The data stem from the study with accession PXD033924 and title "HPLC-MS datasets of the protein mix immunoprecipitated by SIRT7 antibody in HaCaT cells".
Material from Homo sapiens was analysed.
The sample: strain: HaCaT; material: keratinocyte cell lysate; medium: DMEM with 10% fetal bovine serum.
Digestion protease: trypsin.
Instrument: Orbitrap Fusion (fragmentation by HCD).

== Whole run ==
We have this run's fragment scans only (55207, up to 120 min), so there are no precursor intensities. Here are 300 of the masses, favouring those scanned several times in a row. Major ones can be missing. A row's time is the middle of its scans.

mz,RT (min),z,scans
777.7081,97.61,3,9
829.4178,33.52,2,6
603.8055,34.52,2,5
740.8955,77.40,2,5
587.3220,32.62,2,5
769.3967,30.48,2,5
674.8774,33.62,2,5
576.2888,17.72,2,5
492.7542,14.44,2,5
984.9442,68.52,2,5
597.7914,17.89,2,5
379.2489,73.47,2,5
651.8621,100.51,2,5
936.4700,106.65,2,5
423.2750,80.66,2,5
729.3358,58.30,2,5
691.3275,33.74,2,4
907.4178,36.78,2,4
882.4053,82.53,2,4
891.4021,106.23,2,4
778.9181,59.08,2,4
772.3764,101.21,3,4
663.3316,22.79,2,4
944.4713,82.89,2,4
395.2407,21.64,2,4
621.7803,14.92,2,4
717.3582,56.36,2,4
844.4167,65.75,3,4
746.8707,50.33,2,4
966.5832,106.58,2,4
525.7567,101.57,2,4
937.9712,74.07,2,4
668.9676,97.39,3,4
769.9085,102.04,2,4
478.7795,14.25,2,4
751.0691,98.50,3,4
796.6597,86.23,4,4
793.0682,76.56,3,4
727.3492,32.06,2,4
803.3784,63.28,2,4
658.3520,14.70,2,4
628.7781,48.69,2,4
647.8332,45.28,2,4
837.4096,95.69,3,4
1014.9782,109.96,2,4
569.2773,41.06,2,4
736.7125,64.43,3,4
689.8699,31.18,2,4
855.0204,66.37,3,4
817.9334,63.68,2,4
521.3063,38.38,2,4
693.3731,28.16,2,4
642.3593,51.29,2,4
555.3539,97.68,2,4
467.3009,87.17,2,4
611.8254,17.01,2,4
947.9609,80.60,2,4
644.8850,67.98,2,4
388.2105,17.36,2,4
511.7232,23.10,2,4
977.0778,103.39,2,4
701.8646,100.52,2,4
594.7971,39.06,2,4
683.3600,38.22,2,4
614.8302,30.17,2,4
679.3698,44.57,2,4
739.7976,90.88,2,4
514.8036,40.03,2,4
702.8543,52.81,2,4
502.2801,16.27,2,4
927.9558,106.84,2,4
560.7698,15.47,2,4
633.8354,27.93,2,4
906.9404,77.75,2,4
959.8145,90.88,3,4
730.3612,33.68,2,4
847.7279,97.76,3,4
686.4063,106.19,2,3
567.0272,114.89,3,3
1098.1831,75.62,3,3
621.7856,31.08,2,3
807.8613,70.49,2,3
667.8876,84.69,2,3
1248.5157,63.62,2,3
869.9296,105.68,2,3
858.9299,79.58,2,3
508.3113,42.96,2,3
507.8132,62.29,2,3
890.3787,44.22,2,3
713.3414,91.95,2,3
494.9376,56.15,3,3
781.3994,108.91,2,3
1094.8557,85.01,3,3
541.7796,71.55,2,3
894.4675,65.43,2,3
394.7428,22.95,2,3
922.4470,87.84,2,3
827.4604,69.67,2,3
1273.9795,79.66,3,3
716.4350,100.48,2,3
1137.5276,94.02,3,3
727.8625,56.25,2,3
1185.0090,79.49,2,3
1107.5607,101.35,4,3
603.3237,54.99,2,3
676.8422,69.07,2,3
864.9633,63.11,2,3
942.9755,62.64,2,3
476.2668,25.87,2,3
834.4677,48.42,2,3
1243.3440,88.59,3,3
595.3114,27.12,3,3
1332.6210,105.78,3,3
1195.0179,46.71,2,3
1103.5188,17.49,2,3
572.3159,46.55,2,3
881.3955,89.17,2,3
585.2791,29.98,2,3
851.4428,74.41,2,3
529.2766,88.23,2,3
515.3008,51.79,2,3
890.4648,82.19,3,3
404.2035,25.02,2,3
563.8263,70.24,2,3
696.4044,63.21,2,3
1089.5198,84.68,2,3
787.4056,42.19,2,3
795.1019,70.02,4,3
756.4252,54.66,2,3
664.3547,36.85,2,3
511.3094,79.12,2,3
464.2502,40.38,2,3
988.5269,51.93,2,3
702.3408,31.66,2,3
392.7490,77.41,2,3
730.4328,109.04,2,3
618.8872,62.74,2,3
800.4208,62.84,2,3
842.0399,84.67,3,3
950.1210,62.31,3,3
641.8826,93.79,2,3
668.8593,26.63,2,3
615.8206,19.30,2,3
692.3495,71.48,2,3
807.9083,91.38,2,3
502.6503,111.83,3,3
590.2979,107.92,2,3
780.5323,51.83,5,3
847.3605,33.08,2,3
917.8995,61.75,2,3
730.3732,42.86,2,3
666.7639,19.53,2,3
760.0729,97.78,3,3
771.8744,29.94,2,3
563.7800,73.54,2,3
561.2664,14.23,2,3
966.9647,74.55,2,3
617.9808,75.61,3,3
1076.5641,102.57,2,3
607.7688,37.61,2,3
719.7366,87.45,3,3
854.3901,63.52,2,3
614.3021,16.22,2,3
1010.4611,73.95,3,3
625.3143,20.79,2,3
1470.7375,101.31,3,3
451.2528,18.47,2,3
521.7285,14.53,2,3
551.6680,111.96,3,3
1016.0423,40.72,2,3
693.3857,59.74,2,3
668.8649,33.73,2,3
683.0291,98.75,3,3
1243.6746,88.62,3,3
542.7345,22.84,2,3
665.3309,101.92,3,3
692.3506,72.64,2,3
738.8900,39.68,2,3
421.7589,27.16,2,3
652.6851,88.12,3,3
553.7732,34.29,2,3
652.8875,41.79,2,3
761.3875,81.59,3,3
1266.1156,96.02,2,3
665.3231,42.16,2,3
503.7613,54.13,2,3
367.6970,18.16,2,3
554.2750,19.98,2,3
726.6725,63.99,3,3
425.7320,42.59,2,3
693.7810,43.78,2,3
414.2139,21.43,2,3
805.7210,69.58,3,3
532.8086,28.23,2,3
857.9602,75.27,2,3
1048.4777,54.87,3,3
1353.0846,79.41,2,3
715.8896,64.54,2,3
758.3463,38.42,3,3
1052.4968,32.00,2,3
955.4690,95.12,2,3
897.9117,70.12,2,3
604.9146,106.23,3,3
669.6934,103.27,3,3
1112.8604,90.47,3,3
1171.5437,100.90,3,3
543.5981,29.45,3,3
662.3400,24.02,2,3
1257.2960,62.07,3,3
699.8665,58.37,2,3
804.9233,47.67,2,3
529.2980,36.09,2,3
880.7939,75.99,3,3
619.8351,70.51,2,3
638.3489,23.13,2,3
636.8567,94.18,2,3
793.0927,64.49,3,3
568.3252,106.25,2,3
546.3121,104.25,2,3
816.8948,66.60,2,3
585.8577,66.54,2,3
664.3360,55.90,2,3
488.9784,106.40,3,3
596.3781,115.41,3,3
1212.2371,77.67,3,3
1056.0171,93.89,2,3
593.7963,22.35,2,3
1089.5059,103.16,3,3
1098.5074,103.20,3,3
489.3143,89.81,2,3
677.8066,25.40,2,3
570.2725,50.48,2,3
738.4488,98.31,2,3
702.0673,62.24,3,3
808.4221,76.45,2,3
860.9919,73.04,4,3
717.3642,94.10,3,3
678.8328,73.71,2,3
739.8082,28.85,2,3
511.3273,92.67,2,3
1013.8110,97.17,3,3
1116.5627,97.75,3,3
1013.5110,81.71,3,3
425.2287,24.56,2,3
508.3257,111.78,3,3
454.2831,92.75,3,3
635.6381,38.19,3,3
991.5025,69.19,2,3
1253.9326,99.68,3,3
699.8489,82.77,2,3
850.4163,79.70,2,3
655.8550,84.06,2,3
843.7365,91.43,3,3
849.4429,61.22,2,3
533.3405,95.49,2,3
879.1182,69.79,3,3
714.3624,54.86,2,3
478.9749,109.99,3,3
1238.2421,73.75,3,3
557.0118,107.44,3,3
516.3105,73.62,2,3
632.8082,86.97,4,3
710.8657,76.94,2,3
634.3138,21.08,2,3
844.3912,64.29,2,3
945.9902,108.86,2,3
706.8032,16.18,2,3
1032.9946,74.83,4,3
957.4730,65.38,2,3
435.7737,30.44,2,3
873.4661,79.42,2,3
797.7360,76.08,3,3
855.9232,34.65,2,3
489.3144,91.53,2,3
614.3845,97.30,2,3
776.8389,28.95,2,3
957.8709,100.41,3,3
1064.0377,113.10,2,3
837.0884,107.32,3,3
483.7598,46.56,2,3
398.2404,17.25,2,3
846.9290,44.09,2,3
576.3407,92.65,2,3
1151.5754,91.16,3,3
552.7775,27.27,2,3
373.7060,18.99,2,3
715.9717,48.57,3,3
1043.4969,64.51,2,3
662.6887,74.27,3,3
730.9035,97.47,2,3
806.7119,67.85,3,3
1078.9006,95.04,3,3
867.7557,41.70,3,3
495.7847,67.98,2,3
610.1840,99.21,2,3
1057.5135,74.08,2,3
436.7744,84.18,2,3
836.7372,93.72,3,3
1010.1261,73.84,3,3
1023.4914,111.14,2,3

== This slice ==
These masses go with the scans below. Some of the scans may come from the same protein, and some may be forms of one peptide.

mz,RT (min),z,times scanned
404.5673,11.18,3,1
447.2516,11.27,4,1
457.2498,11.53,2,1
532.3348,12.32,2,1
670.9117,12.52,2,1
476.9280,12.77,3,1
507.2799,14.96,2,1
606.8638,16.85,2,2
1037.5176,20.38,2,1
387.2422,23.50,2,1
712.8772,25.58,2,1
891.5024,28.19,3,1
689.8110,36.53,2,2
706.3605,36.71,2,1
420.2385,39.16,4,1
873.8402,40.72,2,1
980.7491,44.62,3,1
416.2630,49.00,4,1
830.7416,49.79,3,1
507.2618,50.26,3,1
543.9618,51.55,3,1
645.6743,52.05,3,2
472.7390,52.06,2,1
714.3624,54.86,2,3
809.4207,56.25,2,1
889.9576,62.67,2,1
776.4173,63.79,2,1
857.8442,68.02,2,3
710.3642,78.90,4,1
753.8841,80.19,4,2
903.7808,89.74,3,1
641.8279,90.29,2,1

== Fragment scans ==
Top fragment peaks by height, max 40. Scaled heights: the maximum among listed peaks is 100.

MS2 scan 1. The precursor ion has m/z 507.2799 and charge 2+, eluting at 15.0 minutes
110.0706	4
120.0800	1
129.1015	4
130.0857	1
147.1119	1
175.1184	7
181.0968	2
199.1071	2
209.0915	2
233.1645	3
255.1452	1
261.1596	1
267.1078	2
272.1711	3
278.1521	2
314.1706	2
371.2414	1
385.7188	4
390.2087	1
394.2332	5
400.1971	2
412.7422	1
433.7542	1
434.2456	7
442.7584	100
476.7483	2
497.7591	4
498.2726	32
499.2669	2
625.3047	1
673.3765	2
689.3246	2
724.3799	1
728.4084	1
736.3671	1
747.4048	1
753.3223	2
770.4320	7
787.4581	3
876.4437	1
Peak identities: y1 175.1184 | a2 199.1071 | b2-H2O 209.0915 | y2-NH3 255.1452 | y2 272.1711 | y3 371.2414 | y6-NH3++ 385.7188 | y6++ 394.2332 | y7-NH3++ 434.2456 | y7++ 442.7584 | precursor-H2O++ 498.2726 | b5-H2O 625.3047 | y5-NH3 673.3765 | b6-H2O 724.3799 | y6-NH3 770.4320 | y6 787.4581
Proposed peptide: EPPYRVPR [0.99]

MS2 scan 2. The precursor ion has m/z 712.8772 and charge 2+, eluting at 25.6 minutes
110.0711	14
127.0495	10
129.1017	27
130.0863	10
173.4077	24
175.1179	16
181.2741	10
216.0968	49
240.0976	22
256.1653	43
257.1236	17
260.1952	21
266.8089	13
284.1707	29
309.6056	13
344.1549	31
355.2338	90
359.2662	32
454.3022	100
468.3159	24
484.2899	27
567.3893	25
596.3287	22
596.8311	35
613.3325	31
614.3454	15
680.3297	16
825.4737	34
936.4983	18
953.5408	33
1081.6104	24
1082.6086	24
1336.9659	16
Peak identities: imm(H) 110.0711 | y1-H2O 129.1017 | y1-NH3 130.0863 | b2 216.0968 | y2 284.1707 | b3 344.1549 | y4 484.2899 | y10-H2O++ 596.3287 | y10-NH3++ 596.8311 | y5 613.3325 | y7 825.4737 | y8-NH3 936.4983 | y8 953.5408 | y9 1081.6104 | y9 iso1 1082.6086
Proposed peptide: SQQQQLVESLHK [0.99]

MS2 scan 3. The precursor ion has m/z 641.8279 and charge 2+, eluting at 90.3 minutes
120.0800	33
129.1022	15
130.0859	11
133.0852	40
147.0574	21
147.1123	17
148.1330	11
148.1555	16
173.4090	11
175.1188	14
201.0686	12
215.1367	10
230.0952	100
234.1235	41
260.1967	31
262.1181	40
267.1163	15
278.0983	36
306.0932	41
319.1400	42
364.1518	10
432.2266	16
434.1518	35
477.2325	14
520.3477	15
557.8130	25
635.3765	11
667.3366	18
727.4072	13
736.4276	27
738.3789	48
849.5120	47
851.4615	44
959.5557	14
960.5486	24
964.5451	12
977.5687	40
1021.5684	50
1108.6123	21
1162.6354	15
Peak identities: imm(F) 120.0800 | y1-H2O 129.1022 | y1-NH3 130.0859 | a1 147.0574 | y1 147.1123 | LT internal 215.1367 | y2 260.1967 | a2 278.0983 | b2 306.0932 | TDF internal 364.1518 | b3 434.1518 | LTDF internal 477.2325 | y4 520.3477 | y5 635.3765 | y6 736.4276 | y7 849.5120 | y8-H2O 959.5557 | y8-NH3 960.5486 | y8 977.5687 | y9 1108.6123
Proposed peptide: C[+71.0371]MQLTDFILK [0.90]

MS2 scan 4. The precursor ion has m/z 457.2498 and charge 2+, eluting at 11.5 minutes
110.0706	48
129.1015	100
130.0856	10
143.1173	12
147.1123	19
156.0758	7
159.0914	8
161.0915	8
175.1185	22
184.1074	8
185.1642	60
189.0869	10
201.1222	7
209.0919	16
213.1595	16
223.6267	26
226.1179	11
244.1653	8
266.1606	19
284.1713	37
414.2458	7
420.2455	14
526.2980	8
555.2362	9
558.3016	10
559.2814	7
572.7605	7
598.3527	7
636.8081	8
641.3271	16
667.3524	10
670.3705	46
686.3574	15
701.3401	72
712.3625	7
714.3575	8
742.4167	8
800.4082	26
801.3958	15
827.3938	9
Peak identities: imm(H) 110.0706 | y1-H2O 129.1015 | y1-NH3 130.0856 | y1 147.1123 | a2 185.1642 | b2 213.1595 | y2-H2O 266.1606 | y2 284.1713 | y6 701.3401 | y7 800.4082
Proposed peptide: IVGC[+71.0371]SVHK [0.90]

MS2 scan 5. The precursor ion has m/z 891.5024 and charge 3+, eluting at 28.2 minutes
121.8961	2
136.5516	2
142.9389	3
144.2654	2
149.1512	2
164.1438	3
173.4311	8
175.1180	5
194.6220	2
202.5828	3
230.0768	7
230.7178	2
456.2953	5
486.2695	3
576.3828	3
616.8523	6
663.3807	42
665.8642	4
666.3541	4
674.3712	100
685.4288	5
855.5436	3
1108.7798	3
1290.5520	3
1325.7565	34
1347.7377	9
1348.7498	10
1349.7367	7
Peak identities: y1 175.1180 | b12++ 663.3807 | y11-NH3++ 665.8642 | y11++ 674.3712 | b12 1325.7565 | y11 1347.7377 | y11 iso1 1348.7498
Proposed peptide: NLLAVDVFRSPLSRAFQLVEEIR [0.60]

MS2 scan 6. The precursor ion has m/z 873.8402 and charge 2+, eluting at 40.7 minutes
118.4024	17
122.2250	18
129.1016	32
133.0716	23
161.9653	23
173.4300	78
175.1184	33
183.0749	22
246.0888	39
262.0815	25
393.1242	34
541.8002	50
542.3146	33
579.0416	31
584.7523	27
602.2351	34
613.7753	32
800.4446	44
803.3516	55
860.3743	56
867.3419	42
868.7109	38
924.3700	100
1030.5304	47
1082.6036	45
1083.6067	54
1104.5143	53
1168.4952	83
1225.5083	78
Peak identities: y1 175.1184 | GGM internal 246.0888 | b3 262.0815 | b4 393.1242 | y11++ 584.7523 | y8 867.3419 | y9 924.3700 | y11 1168.4952 | y12 1225.5083
Proposed peptide: M(+15.99)GGMEGPFGGGM(+15.99)ENMGR [0.30]; MGGM(+15.99)EGPFGGGM(+15.99)ENMGR [0.25]; M(+15.99)GGMEGPFGGGMENM(+15.99)GR [0.15]; MGGM(+15.99)EGPFGGGMENM(+15.99)GR [0.15]

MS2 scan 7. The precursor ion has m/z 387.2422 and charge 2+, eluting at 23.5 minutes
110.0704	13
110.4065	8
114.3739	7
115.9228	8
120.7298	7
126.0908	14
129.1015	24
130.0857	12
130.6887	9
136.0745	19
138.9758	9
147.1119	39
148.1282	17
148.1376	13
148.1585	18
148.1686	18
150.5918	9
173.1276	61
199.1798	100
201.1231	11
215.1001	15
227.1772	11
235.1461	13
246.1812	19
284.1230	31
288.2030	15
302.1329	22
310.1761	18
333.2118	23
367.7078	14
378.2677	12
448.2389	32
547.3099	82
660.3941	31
Peak identities: y1-H2O 129.1015 | y1-NH3 130.0857 | y1 147.1119 | a2 199.1798 | b2 227.1772 | y2 246.1812 | VDS-H2O internal 284.1230 | VDS internal 302.1329 | y3 333.2118 | y4 448.2389 | y5 547.3099 | y6 660.3941
Proposed peptide: LIVDSVK [0.99]

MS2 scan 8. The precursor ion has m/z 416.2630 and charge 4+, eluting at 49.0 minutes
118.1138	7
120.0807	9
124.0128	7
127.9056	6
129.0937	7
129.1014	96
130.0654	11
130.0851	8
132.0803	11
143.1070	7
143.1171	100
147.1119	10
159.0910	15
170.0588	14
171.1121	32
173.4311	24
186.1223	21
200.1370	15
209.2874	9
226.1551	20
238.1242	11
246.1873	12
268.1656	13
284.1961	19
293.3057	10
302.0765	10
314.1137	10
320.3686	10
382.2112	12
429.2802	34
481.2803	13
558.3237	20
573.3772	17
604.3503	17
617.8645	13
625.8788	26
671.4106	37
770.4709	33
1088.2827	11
Peak identities: y1-H2O 129.1014 | y1-NH3 130.0851 | a2 143.1171 | y1 147.1119 | b2 171.1121 | KP internal 226.1551 | PGL internal 268.1656 | b3 284.1961 | y4 429.2802 | y5 558.3237 | y12++ 625.8788 | y6 671.4106 | y7 770.4709
Proposed peptide: GLLKPGLNVVLEGPKK [0.99]

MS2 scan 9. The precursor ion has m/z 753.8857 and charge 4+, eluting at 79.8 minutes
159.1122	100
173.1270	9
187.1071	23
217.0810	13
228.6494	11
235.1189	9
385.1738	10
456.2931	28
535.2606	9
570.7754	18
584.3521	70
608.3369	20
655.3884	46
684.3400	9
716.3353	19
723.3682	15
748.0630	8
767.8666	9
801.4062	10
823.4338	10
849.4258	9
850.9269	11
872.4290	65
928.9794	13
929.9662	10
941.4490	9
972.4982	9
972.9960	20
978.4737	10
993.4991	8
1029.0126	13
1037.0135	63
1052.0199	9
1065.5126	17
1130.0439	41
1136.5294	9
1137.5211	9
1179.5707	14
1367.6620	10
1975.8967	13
Peak identities: y4++ 228.6494 | PH internal 235.1189 | y4 456.2931 | b9++ 535.2606 | b10++ 570.7754 | y6 584.3521 | y7 655.3884 | b12++ 684.3400 | b6 716.3353 | b14++ 801.4062 | y15++ 823.4338 | b15++ 850.9269 | b8 941.4490 | b18++ 1065.5126 | b19++ 1130.0439 | b20++ 1179.5707 | b12 1367.6620
Proposed peptide: FRAPDEPQQAQVPHVWGWEVAGAPALR [0.99]

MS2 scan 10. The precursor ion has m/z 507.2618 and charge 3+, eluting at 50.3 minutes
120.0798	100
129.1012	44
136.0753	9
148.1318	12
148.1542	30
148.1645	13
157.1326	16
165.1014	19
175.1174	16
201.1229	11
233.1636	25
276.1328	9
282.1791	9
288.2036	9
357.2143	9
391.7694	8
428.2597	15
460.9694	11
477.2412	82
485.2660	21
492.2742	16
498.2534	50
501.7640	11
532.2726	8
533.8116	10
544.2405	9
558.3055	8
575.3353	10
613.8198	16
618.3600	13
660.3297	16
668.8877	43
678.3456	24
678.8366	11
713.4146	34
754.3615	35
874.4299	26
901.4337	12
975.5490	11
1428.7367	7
Peak identities: imm(F) 120.0798 | y1 175.1174 | b2 276.1328 | y2 288.2036 | LKD internal 357.2143 | y8++ 501.7640 | y4 532.2726 | y9++ 558.3055 | y10-H2O++ 613.8198 | y5 660.3297 | y11-NH3++ 678.3456 | y7 874.4299
Proposed peptide: FQELKDVQDELR [0.99]

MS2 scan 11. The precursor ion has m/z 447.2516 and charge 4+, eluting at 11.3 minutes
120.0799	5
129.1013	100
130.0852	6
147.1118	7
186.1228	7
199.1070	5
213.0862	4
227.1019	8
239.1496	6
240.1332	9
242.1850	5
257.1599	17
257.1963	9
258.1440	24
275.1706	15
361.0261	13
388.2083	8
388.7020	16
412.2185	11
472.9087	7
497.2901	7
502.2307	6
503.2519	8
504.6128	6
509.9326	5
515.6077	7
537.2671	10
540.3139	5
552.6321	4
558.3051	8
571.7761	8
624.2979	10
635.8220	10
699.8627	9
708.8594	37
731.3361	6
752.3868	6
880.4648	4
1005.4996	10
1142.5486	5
Peak identities: imm(F) 120.0799 | y1-H2O 129.1013 | y1-NH3 130.0852 | y1 147.1118 | GK internal 186.1228 | PE-CO internal 199.1070 | PD internal 213.0862 | PE internal 227.1019 | b2 242.1850 | y2-H2O 257.1599 | KK internal 257.1963 | y2-NH3 258.1440 | y2 275.1706 | y6-H2O++ 388.2083 | y6-NH3++ 388.7020 | KPEG internal 412.2185 | y12+++ 472.9087 | b9++ 497.2901 | y8++ 503.2519 | b13+++ 504.6128 | y13+++ 515.6077 | y4 537.2671 | y14+++ 558.3051 | PEGKPD internal 624.2979 | y12++ 708.8594 | PDQKFD internal 731.3361 | y8 1005.4996
Proposed peptide: IKKPEGKPDQKFDQK [0.99]

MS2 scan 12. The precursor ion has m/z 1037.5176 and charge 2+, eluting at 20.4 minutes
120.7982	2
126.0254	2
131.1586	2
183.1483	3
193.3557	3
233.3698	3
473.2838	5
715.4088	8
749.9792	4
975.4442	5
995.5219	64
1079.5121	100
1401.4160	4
Peak identities: none
Proposed peptide: unidentified

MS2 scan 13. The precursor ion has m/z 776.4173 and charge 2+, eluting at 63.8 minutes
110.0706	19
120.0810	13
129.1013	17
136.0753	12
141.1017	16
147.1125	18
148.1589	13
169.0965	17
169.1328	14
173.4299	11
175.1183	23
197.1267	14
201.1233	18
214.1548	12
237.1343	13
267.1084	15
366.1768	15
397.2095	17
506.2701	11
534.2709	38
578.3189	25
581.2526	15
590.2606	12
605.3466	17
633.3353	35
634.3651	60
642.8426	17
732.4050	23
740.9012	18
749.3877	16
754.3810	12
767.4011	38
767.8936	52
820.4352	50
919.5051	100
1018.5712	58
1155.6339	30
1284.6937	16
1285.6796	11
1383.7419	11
Peak identities: imm(H) 110.0706 | imm(F) 120.0810 | a2 141.1017 | b2 169.0965 | y1 175.1183 | HV internal 237.1343 | EH internal 267.1084 | VEH internal 366.1768 | b4 397.2095 | a5 506.2701 | b5 534.2709 | y11++ 578.3189 | a6 605.3466 | b6 633.3353 | y6 634.3651 | y12++ 642.8426 | b7 732.4050 | y14++ 740.9012 | y7 749.3877 | precursor-H2O++ 767.4011 | precursor-NH3++ 767.8936 | y8 820.4352 | y9 919.5051 | y10 1018.5712 | y11 1155.6339 | y12 1284.6937 | y13 1383.7419
Proposed peptide: APVEHVVADAGAFLR [0.99]

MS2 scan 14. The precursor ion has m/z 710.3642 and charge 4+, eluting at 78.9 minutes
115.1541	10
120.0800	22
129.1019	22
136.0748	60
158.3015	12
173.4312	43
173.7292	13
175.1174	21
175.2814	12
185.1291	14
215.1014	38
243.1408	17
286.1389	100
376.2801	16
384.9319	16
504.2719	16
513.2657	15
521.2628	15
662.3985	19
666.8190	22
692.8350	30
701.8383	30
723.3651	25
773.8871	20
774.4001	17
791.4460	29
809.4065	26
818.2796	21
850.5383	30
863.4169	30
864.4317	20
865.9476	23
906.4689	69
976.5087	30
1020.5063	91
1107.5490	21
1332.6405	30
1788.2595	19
Peak identities: y1-H2O 129.1019 | imm(Y) 136.0748 | IDG internal 286.1389 | y5 504.2719 | y12++ 666.8190 | y13++ 723.3651 | y14++ 773.8871 | y15++ 809.4065 | b8 863.4169 | y16++ 865.9476 | b9 976.5087 | b10 1107.5490 | y12 1332.6405
Proposed peptide: LGGTKQDYLMLATLDENEEVIDGGKK with an M+1 precursor [0.90]

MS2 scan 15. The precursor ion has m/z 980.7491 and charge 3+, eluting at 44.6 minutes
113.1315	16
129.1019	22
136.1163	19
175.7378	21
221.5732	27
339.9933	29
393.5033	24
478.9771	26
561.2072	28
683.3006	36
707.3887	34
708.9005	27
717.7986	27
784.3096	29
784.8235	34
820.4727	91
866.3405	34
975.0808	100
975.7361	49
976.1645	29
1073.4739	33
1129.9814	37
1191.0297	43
Peak identities: b4 561.2072 | y5 683.3006 | b13++ 784.3096 | precursor-NH3+++ 975.0808 | y8 1073.4739
Proposed peptide: C[+71.0371]RDDSFFGETSHNYHKFDSEYER [0.60]

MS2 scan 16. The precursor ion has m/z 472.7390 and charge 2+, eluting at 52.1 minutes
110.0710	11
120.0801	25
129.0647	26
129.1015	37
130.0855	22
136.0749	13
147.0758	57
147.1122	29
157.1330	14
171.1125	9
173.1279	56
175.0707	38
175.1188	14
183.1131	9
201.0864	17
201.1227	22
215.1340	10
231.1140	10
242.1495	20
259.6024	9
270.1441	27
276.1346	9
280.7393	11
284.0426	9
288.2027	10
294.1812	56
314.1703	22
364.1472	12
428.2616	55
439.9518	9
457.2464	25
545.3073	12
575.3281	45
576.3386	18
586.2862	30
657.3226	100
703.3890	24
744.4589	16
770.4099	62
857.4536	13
Peak identities: imm(F) 120.0801 | y1-H2O 129.1015 | y1-NH3 130.0855 | imm(Y) 136.0749 | a2 147.0758 | y1 147.1122 | SL-CO internal 173.1279 | b2 175.0707 | SL-H2O internal 183.1131 | AE internal 201.0864 | SL internal 201.1227 | b3-H2O 270.1441 | y2 294.1812 | LAE internal 314.1703 | AEY internal 364.1472 | y3 457.2464 | y4 586.2862 | y5 657.3226 | y6 770.4099 | y7 857.4536
Proposed peptide: SSLAEYFK [0.99]

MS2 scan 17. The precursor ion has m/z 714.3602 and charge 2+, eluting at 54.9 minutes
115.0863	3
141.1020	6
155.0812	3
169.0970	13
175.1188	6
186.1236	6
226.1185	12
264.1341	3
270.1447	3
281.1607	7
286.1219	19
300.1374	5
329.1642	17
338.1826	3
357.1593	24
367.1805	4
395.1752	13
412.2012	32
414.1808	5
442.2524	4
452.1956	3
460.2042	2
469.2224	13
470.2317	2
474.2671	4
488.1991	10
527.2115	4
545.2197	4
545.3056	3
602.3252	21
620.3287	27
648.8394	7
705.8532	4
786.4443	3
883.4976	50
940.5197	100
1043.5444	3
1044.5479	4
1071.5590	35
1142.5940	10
Peak identities: PA-CO internal 141.1020 | GP internal 155.0812 | PA internal 169.0970 | y1 175.1188 | GPA internal 226.1185 | b3 286.1219 | PAM internal 300.1374 | a4 329.1642 | b4 357.1593 | y9++ 442.2524 | a5 460.2042 | y4 474.2671 | b5 488.1991 | b6-H2O 527.2115 | b6 545.2197 | y5 545.3056 | y6 602.3252 | y13++ 620.3287 | y14++ 648.8394 | precursor-NH3++ 705.8532 | y8 786.4443 | y9 883.4976 | y10 940.5197 | y11 1071.5590 | y12 1142.5940
Proposed peptide: MGPAMGPALGAGIER [0.99]

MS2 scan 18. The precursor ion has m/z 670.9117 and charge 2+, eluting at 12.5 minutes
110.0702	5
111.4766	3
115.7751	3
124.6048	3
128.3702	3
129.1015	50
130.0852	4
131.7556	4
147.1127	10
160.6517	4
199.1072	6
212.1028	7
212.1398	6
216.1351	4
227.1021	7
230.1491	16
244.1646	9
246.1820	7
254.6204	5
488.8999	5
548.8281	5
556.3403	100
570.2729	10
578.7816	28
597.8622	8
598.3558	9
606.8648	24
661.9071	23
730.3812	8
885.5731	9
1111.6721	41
Peak identities: y1-H2O 129.1015 | y1-NH3 130.0852 | y1 147.1127 | TP internal 199.1072 | b2-H2O 212.1398 | SK internal 216.1351 | PE internal 227.1021 | b2 230.1491 | y2 246.1820 | y10++ 556.3403 | b11++ 597.8622 | y11-NH3++ 598.3558 | y11++ 606.8648 | precursor-H2O++ 661.9071 | y8 885.5731 | y10 1111.6721
Proposed peptide: KTPESKPTILVK [0.90]

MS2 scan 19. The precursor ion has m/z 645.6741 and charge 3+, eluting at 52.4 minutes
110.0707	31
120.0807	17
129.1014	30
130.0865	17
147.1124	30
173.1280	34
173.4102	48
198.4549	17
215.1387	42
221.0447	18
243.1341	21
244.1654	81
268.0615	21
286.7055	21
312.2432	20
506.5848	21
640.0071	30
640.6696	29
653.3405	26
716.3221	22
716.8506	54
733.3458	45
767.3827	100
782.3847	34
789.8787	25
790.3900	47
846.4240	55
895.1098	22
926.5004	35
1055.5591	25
Peak identities: imm(H) 110.0707 | imm(F) 120.0807 | y1-H2O 129.1014 | y1-NH3 130.0865 | y1 147.1124 | IE-CO internal 215.1387 | IE internal 243.1341 | y2 244.1654 | precursor-NH3+++ 640.0071 | b7 653.3405 | b14++ 733.3458 | b8 767.3827 | b15++ 789.8787 | b16++ 846.4240 | y8 926.5004 | y9 1055.5591
Proposed peptide: RGAPPSSNIEDFHGLLPK [0.90]

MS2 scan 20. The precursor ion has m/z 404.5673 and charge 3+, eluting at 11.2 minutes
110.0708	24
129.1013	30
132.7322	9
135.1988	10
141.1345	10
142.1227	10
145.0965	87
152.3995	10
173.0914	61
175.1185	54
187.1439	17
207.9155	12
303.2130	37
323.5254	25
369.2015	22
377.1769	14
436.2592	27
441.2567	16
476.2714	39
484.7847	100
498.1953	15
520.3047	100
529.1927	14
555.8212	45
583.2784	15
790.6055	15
Peak identities: a2 145.0965 | b2 173.0914 | y1 175.1185 | y2 303.2130 | y8+++ 323.5254 | y7++ 436.2592 | y8-NH3++ 476.2714 | y8++ 484.7847 | y9++ 520.3047 | y10++ 555.8212
Proposed peptide: TAAPSVRPEKR [0.99]

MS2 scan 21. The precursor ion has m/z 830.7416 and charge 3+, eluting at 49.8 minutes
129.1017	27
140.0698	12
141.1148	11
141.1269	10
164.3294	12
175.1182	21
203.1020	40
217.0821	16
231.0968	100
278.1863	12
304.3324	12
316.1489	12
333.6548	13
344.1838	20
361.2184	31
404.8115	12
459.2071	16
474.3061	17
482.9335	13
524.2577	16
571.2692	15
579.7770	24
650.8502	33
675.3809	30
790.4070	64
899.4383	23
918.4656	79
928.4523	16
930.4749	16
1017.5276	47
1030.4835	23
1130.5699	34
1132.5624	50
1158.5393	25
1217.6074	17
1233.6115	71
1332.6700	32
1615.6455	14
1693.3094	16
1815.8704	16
Peak identities: y1-H2O 129.1017 | a2 203.1020 | TD internal 217.0821 | b2 231.0968 | b3 344.1838 | b4 459.2071 | b10-NH3++ 571.2692 | b10++ 579.7770 | y6 675.3809 | y7 790.4070 | b8 899.4383 | y8 918.4656 | y9 1017.5276 | b9 1030.4835 | y20++ 1130.5699 | y10 1132.5624 | b10 1158.5393 | y11 1233.6115 | y12 1332.6700 | b16 1815.8704
Proposed peptide: TEIDKPSQMQVTDVQDNSIS(+27.99)VK [0.75]; TEIDKPSQMQVTDVQDNS(+27.99)ISVK [0.15]

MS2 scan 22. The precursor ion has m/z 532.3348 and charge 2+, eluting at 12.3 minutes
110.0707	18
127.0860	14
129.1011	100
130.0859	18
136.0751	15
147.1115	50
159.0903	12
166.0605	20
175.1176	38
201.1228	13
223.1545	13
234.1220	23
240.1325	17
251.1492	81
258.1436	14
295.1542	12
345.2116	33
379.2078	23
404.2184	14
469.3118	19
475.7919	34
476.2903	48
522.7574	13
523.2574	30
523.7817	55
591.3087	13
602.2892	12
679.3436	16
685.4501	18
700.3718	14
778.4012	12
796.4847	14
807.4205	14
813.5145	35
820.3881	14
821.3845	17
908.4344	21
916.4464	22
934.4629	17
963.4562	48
Peak identities: imm(H) 110.0707 | y1-H2O 129.1011 | y1-NH3 130.0859 | y1 147.1115 | a2 223.1545 | b2 251.1492 | y3 345.2116 | b3 379.2078 | QLKV internal 469.3118 | y8++ 475.7919 | y6 685.4501 | y7-NH3 796.4847 | y7 813.5145
Proposed peptide: LHQLKVPTK [0.98]

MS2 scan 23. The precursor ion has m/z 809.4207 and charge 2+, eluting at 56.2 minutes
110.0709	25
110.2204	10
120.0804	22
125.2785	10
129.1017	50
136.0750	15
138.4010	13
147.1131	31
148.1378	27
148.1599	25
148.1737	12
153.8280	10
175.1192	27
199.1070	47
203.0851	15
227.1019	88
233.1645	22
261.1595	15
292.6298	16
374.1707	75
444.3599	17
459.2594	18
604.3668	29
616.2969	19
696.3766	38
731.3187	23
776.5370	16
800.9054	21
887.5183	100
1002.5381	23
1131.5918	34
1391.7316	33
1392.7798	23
Peak identities: imm(F) 120.0804 | y1-H2O 129.1017 | y1 147.1131 | a2 199.1070 | b2 227.1019 | FL-CO internal 233.1645 | FL internal 261.1595 | b3 374.1707 | y5 604.3668 | b5 616.2969 | y12++ 696.3766 | b6 731.3187 | precursor-NH3++ 800.9054 | y8 887.5183 | y9 1002.5381 | y10 1131.5918 | y12 1391.7316
Proposed peptide: PEFLEDPSVLTKDK [0.99]

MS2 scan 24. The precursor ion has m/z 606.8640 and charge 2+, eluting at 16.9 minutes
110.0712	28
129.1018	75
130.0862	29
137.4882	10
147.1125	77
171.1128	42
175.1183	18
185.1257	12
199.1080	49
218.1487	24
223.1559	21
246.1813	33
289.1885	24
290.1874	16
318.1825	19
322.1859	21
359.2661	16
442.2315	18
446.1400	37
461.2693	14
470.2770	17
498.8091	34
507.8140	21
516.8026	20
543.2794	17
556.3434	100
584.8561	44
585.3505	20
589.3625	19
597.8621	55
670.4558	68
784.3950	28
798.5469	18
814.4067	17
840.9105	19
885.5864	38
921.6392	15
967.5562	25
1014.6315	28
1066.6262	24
Against scan 18, this peptide measures about 128.10 Da lighter. The peaks in common include scan 18's y1, y2, y8 and y10++.
Peak identities: y1-H2O 129.1018 | y1-NH3 130.0862 | y1 147.1125 | a2 171.1128 | b2 199.1080 | y2 246.1813 | y3 359.2661 | PESK internal 442.2315 | y9-H2O++ 498.8091 | y9++ 507.8140 | b5 543.2794 | y10++ 556.3434 | precursor-H2O++ 597.8621 | y6 670.4558 | y7 798.5469 | y8 885.5864 | b9 967.5562 | y9 1014.6315 | b10 1066.6262
Proposed peptide: TPESKPTILVK [0.99]

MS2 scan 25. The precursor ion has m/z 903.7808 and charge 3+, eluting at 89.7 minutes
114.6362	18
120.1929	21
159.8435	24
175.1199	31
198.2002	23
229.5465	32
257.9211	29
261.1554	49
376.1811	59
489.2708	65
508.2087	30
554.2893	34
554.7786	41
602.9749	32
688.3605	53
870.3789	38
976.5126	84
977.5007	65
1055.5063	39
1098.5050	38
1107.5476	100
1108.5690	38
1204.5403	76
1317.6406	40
Peak identities: y3 261.1554 | y4 376.1811 | y5 489.2708 | b10++ 554.2893 | b13-NH3++ 688.3605 | b9 976.5126 | b10 1107.5476 | y11 1204.5403 | y12 1317.6406
Proposed peptide: LGGTKQDYLMLATLDENEEVIDGGK [0.90]

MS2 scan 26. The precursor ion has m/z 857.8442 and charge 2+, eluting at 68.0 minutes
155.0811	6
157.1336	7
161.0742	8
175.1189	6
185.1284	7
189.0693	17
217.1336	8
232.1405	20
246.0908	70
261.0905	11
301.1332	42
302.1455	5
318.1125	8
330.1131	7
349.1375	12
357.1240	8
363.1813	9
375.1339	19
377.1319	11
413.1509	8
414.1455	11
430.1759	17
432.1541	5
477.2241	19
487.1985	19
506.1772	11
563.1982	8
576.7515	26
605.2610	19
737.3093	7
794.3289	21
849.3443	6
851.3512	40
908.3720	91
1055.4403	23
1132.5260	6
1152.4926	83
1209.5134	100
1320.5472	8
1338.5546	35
Peak identities: GP internal 155.0811 | a2 161.0742 | y1 175.1189 | b2 189.0693 | y2 232.1405 | b3 246.0908 | ME internal 261.0905 | GME internal 318.1125 | a4 349.1375 | MEN-H2O internal 357.1240 | y3 363.1813 | MEN internal 375.1339 | b4 377.1319 | GMEN internal 432.1541 | y4 477.2241 | b5 506.1772 | b6 563.1982 | y11++ 576.7515 | y12++ 605.2610 | y6 737.3093 | y7 794.3289 | y8 851.3512 | y9 908.3720 | y10 1055.4403 | y11 1152.4926 | y12 1209.5134 | y13-H2O 1320.5472 | y13 1338.5546
Proposed peptide: MGGMEGPFGGGMENMGR [0.99]

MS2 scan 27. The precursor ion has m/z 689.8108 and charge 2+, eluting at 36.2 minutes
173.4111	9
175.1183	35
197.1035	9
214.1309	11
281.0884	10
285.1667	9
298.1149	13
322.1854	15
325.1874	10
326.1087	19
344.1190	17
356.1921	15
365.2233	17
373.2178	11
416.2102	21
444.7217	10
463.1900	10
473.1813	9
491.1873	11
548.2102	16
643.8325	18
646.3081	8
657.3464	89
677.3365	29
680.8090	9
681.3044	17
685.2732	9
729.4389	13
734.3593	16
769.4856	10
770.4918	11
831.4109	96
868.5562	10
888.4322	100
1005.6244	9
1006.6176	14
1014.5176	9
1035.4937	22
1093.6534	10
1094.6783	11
Peak identities: y1 175.1183 | y2 322.1854 | b5-H2O 326.1087 | b5 344.1190 | y8++ 416.2102 | y9++ 444.7217 | a6 463.1900 | b6-H2O 473.1813 | b6 491.1873 | b7 548.2102 | y6 677.3365 | precursor-H2O++ 680.8090 | precursor-NH3++ 681.3044 | y7 734.3593 | y8 831.4109 | y9 888.4322 | y10 1035.4937
Proposed peptide: GGGGN(+0.98)FGPGPGSNFR [0.95]

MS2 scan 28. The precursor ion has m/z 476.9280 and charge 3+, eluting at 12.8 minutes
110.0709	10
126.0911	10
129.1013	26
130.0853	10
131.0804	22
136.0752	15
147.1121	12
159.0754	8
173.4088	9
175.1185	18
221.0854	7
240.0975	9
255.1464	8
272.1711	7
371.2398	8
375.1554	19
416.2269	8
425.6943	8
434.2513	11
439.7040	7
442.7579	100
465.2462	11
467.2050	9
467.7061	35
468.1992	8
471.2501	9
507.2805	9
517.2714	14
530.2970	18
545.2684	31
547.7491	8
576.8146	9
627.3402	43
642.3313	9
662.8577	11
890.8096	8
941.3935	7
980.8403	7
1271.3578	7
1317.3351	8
Relative to scan 1, the neutral mass is about 415.22 Da heavier. Shared peaks include scan 1's y1, y2, y3 and y7++.
Peak identities: a2 131.0804 | imm(Y) 136.0752 | b2 159.0754 | y1 175.1185 | y2-NH3 255.1464 | y2 272.1711 | y3 371.2398 | b4 416.2269 | y7-NH3++ 434.2513 | y7++ 442.7579 | precursor-NH3+++ 471.2501 | y8++ 507.2805 | a5 517.2714 | b5 545.2684 | y9-NH3++ 576.8146 | y10-NH3++ 627.3402 | y11-NH3++ 662.8577
Proposed peptide: SATREPPYRVPR [0.99]

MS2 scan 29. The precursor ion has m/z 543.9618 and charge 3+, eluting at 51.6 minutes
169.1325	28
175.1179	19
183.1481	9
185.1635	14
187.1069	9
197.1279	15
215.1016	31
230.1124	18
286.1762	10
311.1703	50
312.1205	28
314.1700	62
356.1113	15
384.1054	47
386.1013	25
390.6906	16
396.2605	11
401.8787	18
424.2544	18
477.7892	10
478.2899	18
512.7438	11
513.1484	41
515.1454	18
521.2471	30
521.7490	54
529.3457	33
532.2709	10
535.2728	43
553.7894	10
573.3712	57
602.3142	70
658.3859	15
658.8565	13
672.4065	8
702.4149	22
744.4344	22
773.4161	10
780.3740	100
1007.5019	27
Peak identities: y1 175.1179 | a2 187.1069 | b2 215.1016 | a3 286.1762 | PVN internal 311.1703 | b3 314.1700 | y7++ 390.6906 | IPVN internal 424.2544 | y10++ 553.7894 | y11++ 602.3142 | y12++ 658.8565 | y7 780.3740 | y9 1007.5019
Proposed peptide: VDVIPVNLPGEHGQR [0.99]

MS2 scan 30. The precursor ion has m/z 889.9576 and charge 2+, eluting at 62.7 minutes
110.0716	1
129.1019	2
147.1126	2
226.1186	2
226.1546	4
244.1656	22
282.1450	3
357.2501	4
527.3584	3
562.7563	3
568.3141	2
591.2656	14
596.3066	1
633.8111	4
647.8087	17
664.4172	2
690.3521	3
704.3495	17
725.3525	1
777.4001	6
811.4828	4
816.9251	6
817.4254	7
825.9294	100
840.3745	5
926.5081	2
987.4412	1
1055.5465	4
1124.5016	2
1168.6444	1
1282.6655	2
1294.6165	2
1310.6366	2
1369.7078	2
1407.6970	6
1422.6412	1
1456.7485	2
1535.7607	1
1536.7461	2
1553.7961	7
Relative to scan 19, the neutral mass is about 156.10 Da lighter. Shared peaks include that scan's y1, y2, y8 and y9.
Peak identities: imm(H) 110.0716 | y1-H2O 129.1019 | y1 147.1126 | b3 226.1186 | y2-H2O 226.1546 | y2 244.1656 | PPS internal 282.1450 | y3 357.2501 | y5 527.3584 | PPSSNI internal 596.3066 | y6 664.4172 | y14++ 777.4001 | y7 811.4828 | y15-H2O++ 816.9251 | y15-NH3++ 817.4254 | y15++ 825.9294 | y8 926.5081 | y9 1055.5465 | y10 1168.6444 | y11 1282.6655 | y12 1369.7078 | y13 1456.7485 | b15 1535.7607 | y14 1553.7961
Proposed peptide: GAPPSSNIEDFHGLLPK [0.99]

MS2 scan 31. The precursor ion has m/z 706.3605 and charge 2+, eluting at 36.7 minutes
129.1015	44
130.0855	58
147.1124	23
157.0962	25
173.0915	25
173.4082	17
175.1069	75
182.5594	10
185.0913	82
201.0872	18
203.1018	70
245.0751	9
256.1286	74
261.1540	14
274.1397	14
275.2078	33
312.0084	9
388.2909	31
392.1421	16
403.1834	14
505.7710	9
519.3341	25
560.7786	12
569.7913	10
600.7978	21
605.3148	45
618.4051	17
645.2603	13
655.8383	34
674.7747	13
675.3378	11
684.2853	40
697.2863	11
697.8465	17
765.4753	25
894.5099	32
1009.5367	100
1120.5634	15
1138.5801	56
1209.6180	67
Peak identities: none
Proposed peptide: none found
Seems to contain ions of: TTAENEFVMLKK (2+, m/z 705.87): y1 147.1124 | b2 203.1018 | b3 274.1397 | y2 275.2078 | y3 388.2909 | b4 403.1834 | y4 519.3341 | y5 618.4051 | y7 894.5099

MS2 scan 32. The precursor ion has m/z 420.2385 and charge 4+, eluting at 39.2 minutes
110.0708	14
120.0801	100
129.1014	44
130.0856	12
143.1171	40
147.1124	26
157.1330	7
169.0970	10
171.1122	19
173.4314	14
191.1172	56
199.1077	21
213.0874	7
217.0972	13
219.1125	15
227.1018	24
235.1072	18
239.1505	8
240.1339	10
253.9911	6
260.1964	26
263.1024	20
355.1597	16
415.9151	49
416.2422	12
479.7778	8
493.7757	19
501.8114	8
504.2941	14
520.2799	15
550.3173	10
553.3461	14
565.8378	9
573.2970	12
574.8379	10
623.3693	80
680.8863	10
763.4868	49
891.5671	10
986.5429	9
Peak identities: imm(H) 110.0708 | imm(F) 120.0801 | y1-H2O 129.1014 | y1-NH3 130.0856 | a2 143.1171 | y1 147.1124 | b2 171.1122 | AF-CO internal 191.1172 | PE-CO internal 199.1077 | DP internal 213.0874 | AF internal 219.1125 | PE internal 227.1018 | FD-CO internal 235.1072 | y2 260.1964 | FD internal 263.1024 | PEQ internal 355.1597 | y11+++ 415.9151 | y9-NH3++ 501.8114 | PLHGV internal 504.2941 | y5 553.3461 | y10-H2O++ 565.8378 | y10++ 574.8379 | y11++ 623.3693 | y12++ 680.8863 | y7 763.4868 | y8 891.5671
Proposed peptide: VAFDPEQKPLHGVLK [0.99]

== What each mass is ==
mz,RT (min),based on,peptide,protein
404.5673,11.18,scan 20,TAAPSVRPEKR,BOP1
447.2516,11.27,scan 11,IKKPEGKPDQKFDQK,MATR3
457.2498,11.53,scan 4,IVGC[+71.0371]SVHK,HNRNPC (or a close relative)
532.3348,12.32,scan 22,LHQLKVPTK,EBNA1BP2
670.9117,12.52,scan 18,KTPESKPTILVK,RRP15
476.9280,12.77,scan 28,SATREPPYRVPR,MATR3
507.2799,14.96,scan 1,EPPYRVPR,MATR3
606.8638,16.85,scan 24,TPESKPTILVK,RRP15
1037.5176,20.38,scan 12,unlabelled,-
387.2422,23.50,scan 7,LIVDSVK,RAD21
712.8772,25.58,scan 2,SQQQQLVESLHK,NUP54
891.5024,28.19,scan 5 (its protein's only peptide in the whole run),NLLAVDVFRSPLSRAFQLVEEIR (uncertain),"SCAP, if the peptide is right (rests on one peptide)"
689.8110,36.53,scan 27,GGGGN(+0.98)FGPGPGSNFR,HNRNPA2B1
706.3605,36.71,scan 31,unlabelled,-
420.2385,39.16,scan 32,VAFDPEQKPLHGVLK,RRP1B
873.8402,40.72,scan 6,M(+15.99)GGMEGPFGGGM(+15.99)ENMGR (site uncertain),HNRNPM
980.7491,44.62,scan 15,C[+71.0371]RDDSFFGETSHNYHKFDSEYER (uncertain),"MATR3, if the peptide is right"
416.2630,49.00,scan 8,GLLKPGLNVVLEGPKK,EBNA1BP2
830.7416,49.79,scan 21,TEIDKPSQMQVTDVQDNSIS(+27.99)VK (site uncertain),FN1
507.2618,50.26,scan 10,FQELKDVQDELR,SMC2
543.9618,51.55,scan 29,VDVIPVNLPGEHGQR,FN1
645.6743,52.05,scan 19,RGAPPSSNIEDFHGLLPK,MATR3
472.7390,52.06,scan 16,SSLAEYFK,NXF1
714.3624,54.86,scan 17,MGPAMGPALGAGIER,HNRNPM
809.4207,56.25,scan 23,PEFLEDPSVLTKDK,TMPO
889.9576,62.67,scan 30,GAPPSSNIEDFHGLLPK,MATR3
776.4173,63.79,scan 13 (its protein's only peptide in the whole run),APVEHVVADAGAFLR,NOB1 (rests on one peptide)
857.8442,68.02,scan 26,MGGMEGPFGGGMENMGR,HNRNPM
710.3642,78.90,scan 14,LGGTKQDYLMLATLDENEEVIDGGKK with an M+1 precursor,CEBPZ
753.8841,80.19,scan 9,FRAPDEPQQAQVPHVWGWEVAGAPALR,MISP
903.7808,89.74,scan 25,LGGTKQDYLMLATLDENEEVIDGGK,CEBPZ
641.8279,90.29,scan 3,C[+71.0371]MQLTDFILK,RPL14

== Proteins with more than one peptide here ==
- Scans 1, 11, 19, 28 and 30: 5 peptides of Matrin-3 (MATR3, P43243). These scans cover residues 164-175, 270-287 and 477-491 of its 847 residues. Scan 15 may belong here too.
- Scans 6, 17 and 26: 2 peptides of Heterogeneous nuclear ribonucleoprotein M (HNRNPM, P52272). These scans cover residues 346-362 and 592-606 of its 730 residues.
- Scans 8 and 22: 2 peptides of Probable rRNA-processing protein EBP2 (EBNA1BP2, Q99848). These scans cover residues 30-45 and 123-131 of its 306 residues.
- Scans 14 and 25: 2 peptides of CCAAT/enhancer-binding protein zeta (CEBPZ, Q03701). These scans cover residues 48-73 of its 1054 residues.
- Scans 18 and 24: 2 peptides of RRP15-like protein (RRP15, Q9Y3B9). These scans cover residues 103-114 of its 282 residues.
- Scans 21 and 29: 2 peptides of Fibronectin (FN1, P02751). These scans cover residues 939-953 and 1631-1652 of its 2477 residues.